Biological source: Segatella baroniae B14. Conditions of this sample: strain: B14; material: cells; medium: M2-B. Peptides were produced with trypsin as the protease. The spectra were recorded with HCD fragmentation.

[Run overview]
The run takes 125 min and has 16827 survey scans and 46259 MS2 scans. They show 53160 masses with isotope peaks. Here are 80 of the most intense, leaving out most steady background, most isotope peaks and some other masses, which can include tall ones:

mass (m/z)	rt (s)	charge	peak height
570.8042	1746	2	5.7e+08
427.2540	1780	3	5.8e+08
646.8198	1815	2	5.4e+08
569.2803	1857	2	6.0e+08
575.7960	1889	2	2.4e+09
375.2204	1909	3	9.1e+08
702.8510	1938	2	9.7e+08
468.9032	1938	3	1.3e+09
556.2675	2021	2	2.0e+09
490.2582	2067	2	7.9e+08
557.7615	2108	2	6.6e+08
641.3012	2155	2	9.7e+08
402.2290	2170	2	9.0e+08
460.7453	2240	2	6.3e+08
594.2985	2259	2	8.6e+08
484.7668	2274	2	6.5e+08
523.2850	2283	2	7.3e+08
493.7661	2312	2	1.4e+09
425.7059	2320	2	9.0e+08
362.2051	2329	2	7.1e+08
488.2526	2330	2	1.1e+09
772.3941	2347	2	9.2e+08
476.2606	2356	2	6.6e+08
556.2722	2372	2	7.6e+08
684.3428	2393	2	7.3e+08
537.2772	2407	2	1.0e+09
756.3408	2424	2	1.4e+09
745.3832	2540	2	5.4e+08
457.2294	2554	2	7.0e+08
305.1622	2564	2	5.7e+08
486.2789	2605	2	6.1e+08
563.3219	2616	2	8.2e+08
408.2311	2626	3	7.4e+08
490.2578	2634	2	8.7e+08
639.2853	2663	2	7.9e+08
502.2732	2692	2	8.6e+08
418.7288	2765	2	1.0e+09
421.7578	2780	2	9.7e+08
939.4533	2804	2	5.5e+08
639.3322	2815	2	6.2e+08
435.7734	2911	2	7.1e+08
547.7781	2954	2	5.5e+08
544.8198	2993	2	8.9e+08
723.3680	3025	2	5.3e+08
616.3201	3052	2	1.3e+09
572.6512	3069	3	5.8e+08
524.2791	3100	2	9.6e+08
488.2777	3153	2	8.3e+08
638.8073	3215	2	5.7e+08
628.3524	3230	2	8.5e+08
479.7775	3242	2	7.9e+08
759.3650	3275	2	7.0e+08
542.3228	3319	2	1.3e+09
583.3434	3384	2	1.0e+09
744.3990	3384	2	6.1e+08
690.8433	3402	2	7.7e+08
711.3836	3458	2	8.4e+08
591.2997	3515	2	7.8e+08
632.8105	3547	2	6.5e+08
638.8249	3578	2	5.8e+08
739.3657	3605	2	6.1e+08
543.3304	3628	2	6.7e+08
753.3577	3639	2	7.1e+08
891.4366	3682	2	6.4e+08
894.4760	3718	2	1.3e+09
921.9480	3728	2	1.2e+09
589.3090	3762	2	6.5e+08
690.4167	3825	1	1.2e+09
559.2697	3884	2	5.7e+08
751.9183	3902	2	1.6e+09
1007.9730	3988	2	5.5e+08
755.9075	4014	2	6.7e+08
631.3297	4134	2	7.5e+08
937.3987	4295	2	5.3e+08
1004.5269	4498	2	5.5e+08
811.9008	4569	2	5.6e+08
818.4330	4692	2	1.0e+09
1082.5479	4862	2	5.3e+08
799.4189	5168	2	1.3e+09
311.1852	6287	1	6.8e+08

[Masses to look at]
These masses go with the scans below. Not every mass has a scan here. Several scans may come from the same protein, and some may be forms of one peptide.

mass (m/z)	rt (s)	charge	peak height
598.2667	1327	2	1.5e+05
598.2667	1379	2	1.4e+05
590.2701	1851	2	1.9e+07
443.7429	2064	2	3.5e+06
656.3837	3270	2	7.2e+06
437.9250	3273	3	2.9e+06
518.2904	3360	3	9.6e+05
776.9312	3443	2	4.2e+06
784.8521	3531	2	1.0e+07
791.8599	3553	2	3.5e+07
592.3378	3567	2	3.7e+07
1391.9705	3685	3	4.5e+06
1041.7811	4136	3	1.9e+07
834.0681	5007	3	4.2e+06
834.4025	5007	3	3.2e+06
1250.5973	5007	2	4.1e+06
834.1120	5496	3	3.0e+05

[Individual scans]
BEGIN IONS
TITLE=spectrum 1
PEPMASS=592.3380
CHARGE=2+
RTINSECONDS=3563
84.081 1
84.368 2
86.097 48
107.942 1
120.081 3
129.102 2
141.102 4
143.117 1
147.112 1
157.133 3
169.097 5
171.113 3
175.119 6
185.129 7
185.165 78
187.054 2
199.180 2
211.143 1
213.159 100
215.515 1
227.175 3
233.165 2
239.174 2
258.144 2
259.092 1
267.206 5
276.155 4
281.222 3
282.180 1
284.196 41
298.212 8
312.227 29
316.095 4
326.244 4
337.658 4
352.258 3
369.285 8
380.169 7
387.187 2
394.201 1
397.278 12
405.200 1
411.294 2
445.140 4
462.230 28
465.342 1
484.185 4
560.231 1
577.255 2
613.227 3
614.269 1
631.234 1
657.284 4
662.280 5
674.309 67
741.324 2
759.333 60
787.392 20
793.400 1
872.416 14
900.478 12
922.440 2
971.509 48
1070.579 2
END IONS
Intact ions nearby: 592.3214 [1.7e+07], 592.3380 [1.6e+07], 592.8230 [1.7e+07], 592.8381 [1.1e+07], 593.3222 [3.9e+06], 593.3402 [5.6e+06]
Peptide call: IVALLPDTGER
Match probability: 99%
Peaks accounted for: immonium L/I = 86.097; internal VA-CO = 143.117; internal AL-CO = 157.133; internal VA = 171.113; y1 = 175.119; internal AL = 185.129; a2 = 185.165; internal LL-CO = 199.180; internal LP = 211.143; b2 = 213.159; internal LL = 227.175; b3 = 284.196; internal ALL = 298.212; y6 2+ = 337.658; a4 = 369.285; y7 2+ = 394.201; b4 = 397.278; y4 = 462.230; y5-NH3 = 560.231; y5 = 577.255; y6-NH3 = 657.284; y6 = 674.309; y7 = 787.392; y8 = 900.478; y9 = 971.509; y10 = 1070.579

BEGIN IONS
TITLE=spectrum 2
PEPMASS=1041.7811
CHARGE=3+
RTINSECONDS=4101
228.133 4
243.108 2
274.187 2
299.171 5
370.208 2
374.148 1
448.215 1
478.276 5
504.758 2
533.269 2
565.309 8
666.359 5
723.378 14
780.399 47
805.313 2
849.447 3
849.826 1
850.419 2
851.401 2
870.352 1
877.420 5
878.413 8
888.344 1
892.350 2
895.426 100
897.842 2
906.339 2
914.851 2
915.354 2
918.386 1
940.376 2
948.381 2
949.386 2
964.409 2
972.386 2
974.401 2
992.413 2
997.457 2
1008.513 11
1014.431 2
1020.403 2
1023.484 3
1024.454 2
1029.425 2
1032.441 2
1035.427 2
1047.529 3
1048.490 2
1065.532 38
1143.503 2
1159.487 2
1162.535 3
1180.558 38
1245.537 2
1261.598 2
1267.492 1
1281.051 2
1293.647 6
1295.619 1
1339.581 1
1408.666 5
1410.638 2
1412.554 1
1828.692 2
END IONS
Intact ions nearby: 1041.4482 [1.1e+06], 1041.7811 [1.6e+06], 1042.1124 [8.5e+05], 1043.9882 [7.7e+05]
Peptide call: CYANLAMAGNSTGDDKCDIDGLDGGTSGFVR
Match probability: 90%
Peaks accounted for: internal NL = 228.133; internal AGN = 243.108; y2 = 274.187; internal ANL = 299.171; internal ANLA = 370.208; internal MAGN = 374.148; y9 2+ = 448.215; y4 = 478.276; y10 2+ = 504.758; y11 2+ = 533.269; y5 = 565.309; y6 = 666.359; y7 = 723.378; y8 = 780.399; b17-NH3 2+ = 849.826; y9-H2O = 877.420; y9 = 895.426; y10 = 1008.513; y11-H2O = 1047.529; y11 = 1065.532; y23 2+ = 1143.503; y12 = 1180.558; y13 = 1293.647; y14 = 1408.666

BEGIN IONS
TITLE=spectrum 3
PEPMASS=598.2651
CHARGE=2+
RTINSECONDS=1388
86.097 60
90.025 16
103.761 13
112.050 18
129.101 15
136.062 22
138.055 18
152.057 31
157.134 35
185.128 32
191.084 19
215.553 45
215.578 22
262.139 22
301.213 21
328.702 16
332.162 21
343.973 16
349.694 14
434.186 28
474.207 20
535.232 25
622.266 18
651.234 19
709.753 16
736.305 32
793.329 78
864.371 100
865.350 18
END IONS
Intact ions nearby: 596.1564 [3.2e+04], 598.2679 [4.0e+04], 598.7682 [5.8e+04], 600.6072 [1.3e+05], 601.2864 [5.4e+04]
Peptide call: LAM[Oxidation]AGNSTGDDK
Match probability: 99%
Peaks accounted for: immonium L/I = 86.097; y1-H2O = 129.101; a2 = 157.134; b2 = 185.128; y2 = 262.139; b3 = 332.162; y4 = 434.186; y5 = 535.232; y6 = 622.266; y7 = 736.305; y8 = 793.329; y9 = 864.371

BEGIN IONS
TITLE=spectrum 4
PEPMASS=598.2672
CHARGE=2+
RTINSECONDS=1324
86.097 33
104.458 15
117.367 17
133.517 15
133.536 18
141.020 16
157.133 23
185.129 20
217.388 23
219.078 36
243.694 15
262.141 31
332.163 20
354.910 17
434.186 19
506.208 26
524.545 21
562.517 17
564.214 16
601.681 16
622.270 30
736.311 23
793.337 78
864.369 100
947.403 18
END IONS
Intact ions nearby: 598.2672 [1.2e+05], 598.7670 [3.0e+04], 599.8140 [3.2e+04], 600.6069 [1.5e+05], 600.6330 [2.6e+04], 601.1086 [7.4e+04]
Same precursor as scan 3. Shared peaks include that scan's b2, b3, y2, y4, y6, y7, y8 and y9.
Peptide call: LAM[Oxidation]AGNSTGDDK
Match probability: 99%
Peaks accounted for: immonium L/I = 86.097; a2 = 157.133; b2 = 185.129; internal AM[Oxidation] = 219.078; y2 = 262.141; b3 = 332.163; y4 = 434.186; y10 2+ = 506.208; y6 = 622.270; y7 = 736.311; y8 = 793.337; y9 = 864.369; y10-CH4SO = 947.403

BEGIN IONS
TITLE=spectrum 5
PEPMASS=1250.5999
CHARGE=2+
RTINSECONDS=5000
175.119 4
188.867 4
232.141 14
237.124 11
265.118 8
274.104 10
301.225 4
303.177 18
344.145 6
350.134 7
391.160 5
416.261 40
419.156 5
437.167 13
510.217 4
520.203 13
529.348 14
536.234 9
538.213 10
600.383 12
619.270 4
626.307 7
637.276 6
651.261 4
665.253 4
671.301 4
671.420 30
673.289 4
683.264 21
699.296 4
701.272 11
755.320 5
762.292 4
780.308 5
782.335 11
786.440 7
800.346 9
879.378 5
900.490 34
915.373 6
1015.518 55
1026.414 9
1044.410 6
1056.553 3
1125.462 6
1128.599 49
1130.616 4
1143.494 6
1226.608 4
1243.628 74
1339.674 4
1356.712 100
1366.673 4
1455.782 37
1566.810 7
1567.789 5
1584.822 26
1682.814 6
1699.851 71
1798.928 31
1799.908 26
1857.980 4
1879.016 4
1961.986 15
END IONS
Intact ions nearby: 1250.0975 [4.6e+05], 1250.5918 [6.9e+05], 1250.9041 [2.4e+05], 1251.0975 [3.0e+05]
Peptide call: TYSGEYVDEVLDIDNDAAILAGR as its M+1 isotope
Match probability: 99%
Peaks accounted for: y1 = 175.119; y2 = 232.141; a2 = 237.124; b2 = 265.118; internal SGE = 274.104; y3 = 303.177; internal VDE = 344.145; internal GEY = 350.134; b4-H2O = 391.160; y4 = 416.261; internal YSGE = 437.167; a5 = 510.217; b5-H2O = 520.203; y5 = 529.348; b5 = 538.213; y6 = 600.383; y7 = 671.420; b6-H2O = 683.264; b6 = 701.272; b7-H2O = 782.335; y8 = 786.440; b7 = 800.346; y9 = 900.490; b8 = 915.373; y10 = 1015.518; b9-H2O = 1026.414; b9 = 1044.410; y11 = 1128.599; b10 = 1143.494; y12-NH3 = 1226.608; y12 = 1243.628; y13-NH3 = 1339.674; y13 = 1356.712; y14 = 1455.782; y15-H2O = 1566.810; y15-NH3 = 1567.789; y15 = 1584.822; y16-NH3 = 1682.814; y16 = 1699.851; y17 = 1798.928; y18 = 1961.986

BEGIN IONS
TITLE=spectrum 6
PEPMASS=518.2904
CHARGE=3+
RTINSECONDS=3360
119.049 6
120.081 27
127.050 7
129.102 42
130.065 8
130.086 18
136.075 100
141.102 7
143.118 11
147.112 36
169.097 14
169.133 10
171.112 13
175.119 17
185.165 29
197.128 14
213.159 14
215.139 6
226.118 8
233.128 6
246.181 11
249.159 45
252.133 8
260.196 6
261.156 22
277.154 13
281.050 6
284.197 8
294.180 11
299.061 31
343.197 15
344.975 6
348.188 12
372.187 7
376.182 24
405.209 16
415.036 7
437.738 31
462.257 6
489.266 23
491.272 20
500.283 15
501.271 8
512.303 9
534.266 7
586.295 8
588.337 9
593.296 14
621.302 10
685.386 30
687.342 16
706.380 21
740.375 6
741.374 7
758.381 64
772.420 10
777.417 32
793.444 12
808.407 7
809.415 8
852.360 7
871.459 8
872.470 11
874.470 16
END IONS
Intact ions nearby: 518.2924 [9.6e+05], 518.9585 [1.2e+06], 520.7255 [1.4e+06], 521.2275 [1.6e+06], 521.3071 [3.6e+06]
Peptide call: VIAVEPATSPVLN[Deamidated]GGK
Match probability: 99%
Peaks accounted for: y1-H2O = 129.102; y1-NH3 = 130.086; y1 = 147.112; a2 = 185.165; b2 = 213.159; y3 = 261.156; b3 = 284.197; y7 2+ = 343.197; y4 = 376.182; y5 = 489.266; b5 = 512.303; y6 = 588.337; y7 = 685.386; y8 = 772.420

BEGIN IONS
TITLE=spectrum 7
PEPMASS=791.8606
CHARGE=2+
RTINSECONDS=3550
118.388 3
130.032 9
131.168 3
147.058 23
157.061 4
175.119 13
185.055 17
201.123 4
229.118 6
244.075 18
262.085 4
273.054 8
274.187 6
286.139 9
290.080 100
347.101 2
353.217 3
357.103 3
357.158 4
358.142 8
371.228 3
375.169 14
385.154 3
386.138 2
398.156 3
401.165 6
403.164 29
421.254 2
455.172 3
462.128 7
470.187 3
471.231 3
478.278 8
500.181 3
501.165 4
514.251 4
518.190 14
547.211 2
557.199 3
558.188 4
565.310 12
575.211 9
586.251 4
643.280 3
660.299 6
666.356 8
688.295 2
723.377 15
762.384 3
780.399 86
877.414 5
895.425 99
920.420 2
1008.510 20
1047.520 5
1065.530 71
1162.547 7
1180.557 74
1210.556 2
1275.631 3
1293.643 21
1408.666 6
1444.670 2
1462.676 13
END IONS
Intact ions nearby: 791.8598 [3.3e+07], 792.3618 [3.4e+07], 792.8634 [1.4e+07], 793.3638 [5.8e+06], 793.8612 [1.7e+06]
Compared with scan 2, the neutral mass is about 1540.61 Da lighter. The peaks in common include that scan's y7, y8, y9, y10, y11, y12, y13 and y14.
Peptide call: C[Propionamide]DIDGLDGGTSGFVR
Match probability: 90%
Peaks accounted for: a1 = 147.058; y1 = 175.119; internal DI-CO = 201.123; internal DI = 229.118; a2 = 262.085; y2 = 274.187; internal IDG = 286.139; b2 = 290.080; a3 = 375.169; b3-H2O = 385.154; internal DIDG = 401.165; b3 = 403.164; y3 = 421.254; y4 = 478.278; b4-H2O = 500.181; b4 = 518.190; b5-H2O = 557.199; y5 = 565.310; b5 = 575.211; a6 = 660.299; y6 = 666.356; b6 = 688.295; y7 = 723.377; y8-H2O = 762.384; y8 = 780.399; y9-H2O = 877.414; y9 = 895.425; y10 = 1008.510; y11-H2O = 1047.520; y11 = 1065.530; y12-H2O = 1162.547; y12 = 1180.557; y13-H2O = 1275.631; y13 = 1293.643; y14 = 1408.666

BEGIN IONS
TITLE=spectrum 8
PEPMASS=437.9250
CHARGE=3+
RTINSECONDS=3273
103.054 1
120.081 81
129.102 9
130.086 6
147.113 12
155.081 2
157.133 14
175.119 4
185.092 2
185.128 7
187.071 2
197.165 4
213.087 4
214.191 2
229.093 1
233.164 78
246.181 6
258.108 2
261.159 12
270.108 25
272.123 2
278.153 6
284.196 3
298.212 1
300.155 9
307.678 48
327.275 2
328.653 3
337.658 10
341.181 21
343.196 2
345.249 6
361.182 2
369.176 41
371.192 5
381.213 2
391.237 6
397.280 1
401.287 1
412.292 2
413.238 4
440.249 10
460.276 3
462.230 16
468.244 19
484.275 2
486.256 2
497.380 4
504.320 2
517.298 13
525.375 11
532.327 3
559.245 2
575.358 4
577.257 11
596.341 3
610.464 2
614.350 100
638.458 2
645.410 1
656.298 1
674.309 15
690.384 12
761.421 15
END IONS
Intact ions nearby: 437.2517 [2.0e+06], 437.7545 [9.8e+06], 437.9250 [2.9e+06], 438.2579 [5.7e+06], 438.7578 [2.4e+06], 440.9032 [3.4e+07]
Relative to scan 1, the neutral mass is about 128.09 Da heavier. Recurring here: scan 1's y1, y4, y5, y6 and y6 2+. Moved by the same mass: scan 1's b3 to 412.292 (b4 here), b4 to 525.375 (b5 here).
Peptide call: KIVALLPDTGER
Match probability: 90%
Peaks accounted for: y1 = 175.119; a2 = 214.191; y6-H2O 2+ = 328.653; y6 2+ = 337.658; y3 = 361.182; b4 = 412.292; y4 = 462.230; y9 2+ = 486.256; a5 = 497.380; b5 = 525.375; y5-H2O = 559.245; y5 = 577.257; a6 = 610.464; b6 = 638.458; y6-H2O = 656.298; y6 = 674.309
Probable second peptide in the scan: LADAILMK, charge 2, m/z 437.75; its peaks: y1 = 147.113; b2 = 185.128; y2 = 278.153; b3 = 300.155; b4 = 371.192; y3 = 391.237; b5 = 484.275; y4 = 504.320; y5 = 575.358; y6 = 690.384; y7 = 761.421

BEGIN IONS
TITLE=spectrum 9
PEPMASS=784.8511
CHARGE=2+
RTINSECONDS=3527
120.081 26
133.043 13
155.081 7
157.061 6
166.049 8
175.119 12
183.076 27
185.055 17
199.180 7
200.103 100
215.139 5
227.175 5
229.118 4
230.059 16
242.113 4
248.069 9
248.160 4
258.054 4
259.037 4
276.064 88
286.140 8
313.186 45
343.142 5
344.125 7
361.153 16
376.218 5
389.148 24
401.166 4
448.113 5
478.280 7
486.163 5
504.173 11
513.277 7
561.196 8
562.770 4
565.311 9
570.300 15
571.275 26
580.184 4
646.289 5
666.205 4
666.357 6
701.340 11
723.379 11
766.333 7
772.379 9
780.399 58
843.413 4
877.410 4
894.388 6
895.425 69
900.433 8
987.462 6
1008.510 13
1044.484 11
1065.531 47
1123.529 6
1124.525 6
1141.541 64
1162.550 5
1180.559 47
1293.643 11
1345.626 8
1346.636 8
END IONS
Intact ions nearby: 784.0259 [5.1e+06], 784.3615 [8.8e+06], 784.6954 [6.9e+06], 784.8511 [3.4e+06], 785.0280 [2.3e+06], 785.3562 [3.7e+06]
Against scan 7, this peptide measures about 14.02 Da lighter. Shared peaks include scan 7's y6, y7, y8, y9, y10, y11, y12 and y13. Shifted by that mass: scan 7's b2 to 276.064, b3 to 389.148, b4 to 504.173, b5 to 561.196.
Peptide call: C[Carbamidomethyl]DIDGLDGGTSGFVR
Match probability: 99%
Peaks accounted for: immonium F = 120.081; a1 = 133.043; y1 = 175.119; internal DI = 229.118; a2 = 248.069; b2-H2O = 258.054; b2 = 276.064; internal IDG = 286.140; a3 = 361.153; b3 = 389.148; internal DIDG = 401.166; y4 = 478.280; b4-H2O = 486.163; b4 = 504.173; b5 = 561.196; y5 = 565.311; y6 = 666.357; y7 = 723.379; y8 = 780.399; y9-H2O = 877.410; y9 = 895.425; y10 = 1008.510; y11 = 1065.531; y12-H2O = 1162.550; y12 = 1180.559; y13 = 1293.643

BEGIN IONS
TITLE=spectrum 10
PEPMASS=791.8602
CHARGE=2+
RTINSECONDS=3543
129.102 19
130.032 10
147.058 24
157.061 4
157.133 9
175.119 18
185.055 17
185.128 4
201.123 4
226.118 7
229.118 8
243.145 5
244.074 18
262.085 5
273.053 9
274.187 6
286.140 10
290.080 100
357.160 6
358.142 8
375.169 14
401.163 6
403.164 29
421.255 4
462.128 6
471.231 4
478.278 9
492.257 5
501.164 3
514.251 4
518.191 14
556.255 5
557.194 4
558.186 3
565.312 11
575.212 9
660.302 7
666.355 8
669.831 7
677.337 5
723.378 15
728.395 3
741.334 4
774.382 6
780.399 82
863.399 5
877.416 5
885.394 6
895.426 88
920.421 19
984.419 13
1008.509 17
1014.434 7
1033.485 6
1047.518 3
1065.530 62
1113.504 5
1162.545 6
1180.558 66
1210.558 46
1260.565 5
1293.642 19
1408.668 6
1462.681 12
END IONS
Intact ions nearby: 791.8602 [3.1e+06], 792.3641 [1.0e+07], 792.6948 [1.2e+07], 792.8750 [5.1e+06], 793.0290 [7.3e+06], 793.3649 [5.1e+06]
Same precursor as scan 7 and at about the same time. The peaks in common include scan 7's y7, y8, y9, y10, y11, y12, y13 and y14.
Peptide call: C[Propionamide]DIDGLDGGTSGFVR
Match probability: 90%
Peaks accounted for: a1 = 147.058; y1 = 175.119; internal DI-CO = 201.123; internal DI = 229.118; a2 = 262.085; y2 = 274.187; internal IDG = 286.140; b2 = 290.080; a3 = 375.169; internal DIDG = 401.163; b3 = 403.164; y3 = 421.255; y4 = 478.278; b4 = 518.191; y5 = 565.312; b5 = 575.212; y6 = 666.355; y7 = 723.378; y8 = 780.399; y9-H2O = 877.416; y9 = 895.426; y10 = 1008.509; y11-H2O = 1047.518; y11 = 1065.530; y12-H2O = 1162.545; y12 = 1180.558; y13 = 1293.642; y14 = 1408.668

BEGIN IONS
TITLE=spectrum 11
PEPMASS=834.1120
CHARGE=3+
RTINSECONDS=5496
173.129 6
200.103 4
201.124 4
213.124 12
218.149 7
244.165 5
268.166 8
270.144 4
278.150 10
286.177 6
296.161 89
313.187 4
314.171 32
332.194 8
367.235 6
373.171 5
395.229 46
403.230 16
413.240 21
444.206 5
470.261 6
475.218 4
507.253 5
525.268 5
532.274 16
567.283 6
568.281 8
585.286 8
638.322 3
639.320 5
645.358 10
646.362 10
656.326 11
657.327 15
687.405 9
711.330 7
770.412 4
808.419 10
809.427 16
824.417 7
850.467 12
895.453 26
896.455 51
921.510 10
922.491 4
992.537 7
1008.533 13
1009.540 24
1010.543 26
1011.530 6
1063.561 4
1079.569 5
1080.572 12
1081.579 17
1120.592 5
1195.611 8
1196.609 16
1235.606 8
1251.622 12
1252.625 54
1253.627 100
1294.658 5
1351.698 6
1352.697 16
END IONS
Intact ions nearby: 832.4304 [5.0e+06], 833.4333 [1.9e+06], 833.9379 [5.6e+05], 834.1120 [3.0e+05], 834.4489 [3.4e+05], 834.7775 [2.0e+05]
Peptide call: [Gln->pyro-Glu]-QLAQTEGLLVGISSGAAAYGAIEVAK
Match probability: 90%
Peaks accounted for: internal GAA = 200.103; y2-NH3 = 201.124; y2 = 218.149; a3 = 268.166; b3-H2O = 278.150; b3 = 296.161; internal LAQ = 313.187; internal AIE = 314.171; internal EGLL = 413.240; b5-H2O = 507.253; b5 = 525.268; y14-NH3 2+ = 639.320; y7 = 687.405; b7 = 711.330; b8 = 824.417; y8 = 850.467; y9 = 921.510; y10 = 992.537; y11 = 1063.561; y12 = 1120.592; y14 = 1294.658

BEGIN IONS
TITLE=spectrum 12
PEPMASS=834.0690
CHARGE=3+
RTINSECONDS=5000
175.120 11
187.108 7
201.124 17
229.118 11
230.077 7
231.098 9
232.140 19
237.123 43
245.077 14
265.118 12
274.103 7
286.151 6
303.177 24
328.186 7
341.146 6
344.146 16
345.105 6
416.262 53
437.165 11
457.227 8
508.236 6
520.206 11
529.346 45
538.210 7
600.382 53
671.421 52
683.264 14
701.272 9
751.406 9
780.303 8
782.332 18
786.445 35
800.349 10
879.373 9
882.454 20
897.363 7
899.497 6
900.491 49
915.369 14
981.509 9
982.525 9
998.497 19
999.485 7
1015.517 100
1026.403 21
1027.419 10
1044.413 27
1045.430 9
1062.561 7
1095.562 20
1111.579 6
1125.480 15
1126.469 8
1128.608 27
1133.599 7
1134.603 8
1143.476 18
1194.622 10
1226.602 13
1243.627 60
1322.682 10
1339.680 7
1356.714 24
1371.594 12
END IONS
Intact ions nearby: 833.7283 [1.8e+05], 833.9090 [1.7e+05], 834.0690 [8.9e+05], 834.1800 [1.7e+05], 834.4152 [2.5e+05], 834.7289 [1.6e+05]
Peptide call: TYSGEYVDEVLDIDNDAAILAGR as its M+1 isotope
Match probability: 99%
Peaks accounted for: y1 = 175.120; internal EV-CO = 201.124; internal EV = 229.118; internal DN = 230.077; y2 = 232.140; a2 = 237.123; internal DE = 245.077; b2 = 265.118; internal SGE = 274.103; y3-NH3 = 286.151; y3 = 303.177; internal VLD = 328.186; internal VDE = 344.146; internal DND = 345.105; y4 = 416.262; internal YSGE = 437.165; internal DEVL = 457.227; b5-H2O = 520.206; y5 = 529.346; b5 = 538.210; y6 = 600.382; y7 = 671.421; b6-H2O = 683.264; b6 = 701.272; b7-H2O = 782.332; y8 = 786.445; b7 = 800.349; b8-H2O = 897.363; y9 = 900.491; b8 = 915.369; y10-NH3 = 998.497; y10 = 1015.517; b9-H2O = 1026.403; b9 = 1044.413; y11-NH3 = 1111.579; b10-H2O = 1125.480; y11 = 1128.608; b10 = 1143.476; y12-NH3 = 1226.602; y12 = 1243.627; y13-NH3 = 1339.680; y13 = 1356.714; b12 = 1371.594

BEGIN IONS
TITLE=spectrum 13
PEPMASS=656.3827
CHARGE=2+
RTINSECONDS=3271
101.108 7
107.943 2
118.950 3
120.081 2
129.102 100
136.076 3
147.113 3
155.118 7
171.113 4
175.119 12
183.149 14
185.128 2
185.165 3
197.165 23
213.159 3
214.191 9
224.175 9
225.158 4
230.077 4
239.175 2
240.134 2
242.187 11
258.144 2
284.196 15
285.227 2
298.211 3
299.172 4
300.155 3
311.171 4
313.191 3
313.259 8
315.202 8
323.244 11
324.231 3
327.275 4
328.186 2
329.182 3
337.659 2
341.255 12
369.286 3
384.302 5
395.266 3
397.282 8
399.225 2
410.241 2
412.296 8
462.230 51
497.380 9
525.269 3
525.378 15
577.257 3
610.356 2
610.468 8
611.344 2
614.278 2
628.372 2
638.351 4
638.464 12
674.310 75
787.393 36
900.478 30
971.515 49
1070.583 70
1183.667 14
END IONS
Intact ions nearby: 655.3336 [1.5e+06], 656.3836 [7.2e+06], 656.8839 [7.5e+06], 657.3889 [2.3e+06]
Same neutral mass as scan 8, at another charge and at about the same time. Recurring here: scan 8's b4, b5, b6, y1, y4, y5, y6 and y6 2+.
Peptide call: KIVALLPDTGER
Match probability: 99%
Peaks accounted for: a1 = 101.108; internal VA = 171.113; y1 = 175.119; internal AL = 185.128; internal IV-CO = 185.165; internal IV = 213.159; a2 = 214.191; b2-H2O = 224.175; b2-NH3 = 225.158; b2 = 242.187; internal IVA = 284.196; internal ALL = 298.211; a3 = 313.259; b3-H2O = 323.244; b3-NH3 = 324.231; y6 2+ = 337.659; b3 = 341.255; b4-NH3 = 395.266; internal IVAL = 397.282; b4 = 412.296; y4 = 462.230; a5 = 497.380; b5 = 525.378; y5 = 577.257; a6 = 610.468; b6 = 638.464; y6 = 674.310; y7 = 787.393; y8 = 900.478; y9 = 971.515; y10 = 1070.583; y11 = 1183.667

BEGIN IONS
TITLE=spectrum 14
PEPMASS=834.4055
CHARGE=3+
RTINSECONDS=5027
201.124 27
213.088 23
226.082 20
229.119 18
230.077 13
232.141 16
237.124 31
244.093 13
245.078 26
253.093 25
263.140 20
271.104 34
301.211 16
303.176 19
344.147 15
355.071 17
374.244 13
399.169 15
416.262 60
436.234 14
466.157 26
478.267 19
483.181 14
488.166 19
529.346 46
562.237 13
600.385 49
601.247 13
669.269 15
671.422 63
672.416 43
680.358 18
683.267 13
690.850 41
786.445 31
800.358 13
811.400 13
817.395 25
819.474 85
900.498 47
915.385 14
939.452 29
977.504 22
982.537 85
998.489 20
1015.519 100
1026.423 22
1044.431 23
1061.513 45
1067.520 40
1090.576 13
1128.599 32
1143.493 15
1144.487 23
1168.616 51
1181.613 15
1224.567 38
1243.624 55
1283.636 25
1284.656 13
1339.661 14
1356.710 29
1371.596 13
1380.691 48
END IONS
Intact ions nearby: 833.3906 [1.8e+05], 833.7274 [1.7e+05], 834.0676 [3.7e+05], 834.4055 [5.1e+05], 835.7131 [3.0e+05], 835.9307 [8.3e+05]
Peptide call: TYSGEYVDEVLDIDNDAAILAGR as its M+2 isotope
Match probability: 99%
Peaks accounted for: y2 = 232.141; a2 = 237.124; y3 = 303.176; internal VDE = 344.147; y4 = 416.262; y5 = 529.346; y6 = 600.385; y7 = 671.422; b6-H2O = 683.267; y8 = 786.445; b7 = 800.358; y9 = 900.498; b8 = 915.385; y10-NH3 = 998.489; y10 = 1015.519; b9-H2O = 1026.423; b9 = 1044.431; y11 = 1128.599; b10 = 1143.493; b10 M+1 = 1144.487; y12 = 1243.624; y13-NH3 = 1339.661; y13 = 1356.710; b12 = 1371.596

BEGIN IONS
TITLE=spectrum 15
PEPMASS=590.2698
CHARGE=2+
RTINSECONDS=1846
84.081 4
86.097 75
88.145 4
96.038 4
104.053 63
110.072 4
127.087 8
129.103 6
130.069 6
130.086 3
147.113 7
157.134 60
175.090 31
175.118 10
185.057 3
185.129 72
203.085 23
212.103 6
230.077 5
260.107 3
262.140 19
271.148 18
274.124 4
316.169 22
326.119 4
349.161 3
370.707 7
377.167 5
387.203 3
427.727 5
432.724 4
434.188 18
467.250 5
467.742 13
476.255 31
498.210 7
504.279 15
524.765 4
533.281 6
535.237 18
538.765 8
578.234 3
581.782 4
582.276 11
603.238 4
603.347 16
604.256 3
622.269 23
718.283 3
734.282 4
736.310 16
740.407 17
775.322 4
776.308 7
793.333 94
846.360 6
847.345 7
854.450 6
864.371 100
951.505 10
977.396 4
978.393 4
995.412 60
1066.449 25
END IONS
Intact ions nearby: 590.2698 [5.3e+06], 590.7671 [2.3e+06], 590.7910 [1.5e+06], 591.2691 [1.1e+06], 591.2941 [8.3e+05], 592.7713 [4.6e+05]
Against scan 3, the neutral mass is about 15.99 Da lighter. Recurring here: that scan's b2, y2, y4, y5, y6, y7, y8 and y9. Shifted by that mass: scan 3's b3 to 316.169.
Peptide call: LAMAGNSTGDDK
Match probability: 99%
Peaks accounted for: immonium K-NH3 = 84.081; immonium L/I = 86.097; immonium M = 104.053; y1-H2O = 129.103; y1-NH3 = 130.086; y1 = 147.113; a2 = 157.134; internal AM-CO = 175.090; b2 = 185.129; internal AM = 203.085; internal MAG = 260.107; y2 = 262.140; internal AMA = 274.124; b3 = 316.169; y3 = 377.167; b4 = 387.203; y4 = 434.188; y10 2+ = 498.210; y5 = 535.237; y6-H2O = 604.256; y6 = 622.269; y7 = 736.310; y8-H2O = 775.322; y8-NH3 = 776.308; y8 = 793.333; y9-H2O = 846.360; y9-NH3 = 847.345; y9 = 864.371; y10-H2O = 977.396; y10-NH3 = 978.393; y10 = 995.412; y11 = 1066.449

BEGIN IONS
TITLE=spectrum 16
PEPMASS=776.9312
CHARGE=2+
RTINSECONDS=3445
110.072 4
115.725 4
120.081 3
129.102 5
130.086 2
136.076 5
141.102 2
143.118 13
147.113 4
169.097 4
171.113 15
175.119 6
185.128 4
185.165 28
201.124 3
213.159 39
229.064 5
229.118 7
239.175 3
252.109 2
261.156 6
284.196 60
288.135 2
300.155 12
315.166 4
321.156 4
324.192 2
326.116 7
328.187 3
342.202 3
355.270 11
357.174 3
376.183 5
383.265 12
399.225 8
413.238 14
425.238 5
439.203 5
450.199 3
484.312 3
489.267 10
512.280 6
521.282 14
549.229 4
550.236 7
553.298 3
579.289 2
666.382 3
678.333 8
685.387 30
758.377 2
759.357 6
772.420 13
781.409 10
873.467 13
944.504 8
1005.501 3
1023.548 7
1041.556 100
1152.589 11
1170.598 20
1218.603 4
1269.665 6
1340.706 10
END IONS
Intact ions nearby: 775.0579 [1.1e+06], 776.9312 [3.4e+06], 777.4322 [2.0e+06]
The same neutral mass as scan 6, in a different charge state. Recurring here: scan 6's b2, b3, y1, y3, y4, y5, y7 and y8.
Peptide call: VIAVEPATSPVLN[Deamidated]GGK
Match probability: 99%
Peaks accounted for: y1-H2O = 129.102; y1-NH3 = 130.086; internal PA-CO = 141.102; internal AV-CO = 143.118; y1 = 147.113; internal PA = 169.097; internal AV = 171.113; internal IA = 185.128; a2 = 185.165; internal VE-CO = 201.124; b2 = 213.159; internal VE = 229.118; y3 = 261.156; b3 = 284.196; internal AVE = 300.155; internal VLN[Deamidated] = 328.187; a4 = 355.270; internal PATS = 357.174; y4 = 376.183; b4 = 383.265; internal IAVE = 413.238; internal PVLN[Deamidated] = 425.238; y5 = 489.267; y11-H2O 2+ = 512.280; y11 2+ = 521.282; internal PATSPV = 553.298; y7 = 685.387; y8 = 772.420; y9 = 873.467; y10 = 944.504; y11-H2O = 1023.548; y11 = 1041.556; y12-H2O = 1152.589; y12 = 1170.598; y13 = 1269.665; y14 = 1340.706

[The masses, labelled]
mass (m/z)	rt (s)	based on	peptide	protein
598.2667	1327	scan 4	LAM[Oxidation]AGNSTGDDK	Outer membrane protein (D8DXY2)
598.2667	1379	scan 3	LAM[Oxidation]AGNSTGDDK	Outer membrane protein (D8DXY2)
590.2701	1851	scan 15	LAMAGNSTGDDK	Outer membrane protein (D8DXY2)
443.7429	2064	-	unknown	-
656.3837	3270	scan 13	KIVALLPDTGER	cysK
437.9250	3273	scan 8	KIVALLPDTGER	cysK
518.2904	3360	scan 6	VIAVEPATSPVLN[Deamidated]GGK	cysK
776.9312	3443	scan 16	VIAVEPATSPVLN[Deamidated]GGK	cysK
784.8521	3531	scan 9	C[Carbamidomethyl]DIDGLDGGTSGFVR	Outer membrane protein (D8DXY2)
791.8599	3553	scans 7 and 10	C[Propionamide]DIDGLDGGTSGFVR	Outer membrane protein (D8DXY2)
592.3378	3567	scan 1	IVALLPDTGER	cysK
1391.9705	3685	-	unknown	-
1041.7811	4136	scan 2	CYANLAMAGNSTGDDKCDIDGLDGGTSGFVR	Outer membrane protein (D8DXY2)
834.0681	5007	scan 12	TYSGEYVDEVLDIDNDAAILAGR as its M+1 isotope	cysK
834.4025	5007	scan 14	TYSGEYVDEVLDIDNDAAILAGR as its M+2 isotope	cysK
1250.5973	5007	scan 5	TYSGEYVDEVLDIDNDAAILAGR as its M+1 isotope	cysK
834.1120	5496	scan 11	[Gln->pyro-Glu]-QLAQTEGLLVGISSGAAAYGAIEVAK	cysK

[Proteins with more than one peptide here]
- Scans 1, 5, 6, 8, 11, 12, 13, 14 and 16: 5 peptides of Cysteine synthase (cysK, D8DV72, Segatella baroniae). These scans cover residues 202-217, 234-282 and 290-301 of its 315 residues.
- Scans 2, 3, 4, 7, 9, 10 and 15: 3 peptides of Outer membrane protein (PBR_0331, D8DXY2, Segatella baroniae). These scans cover residues 49-79 of its 537 residues.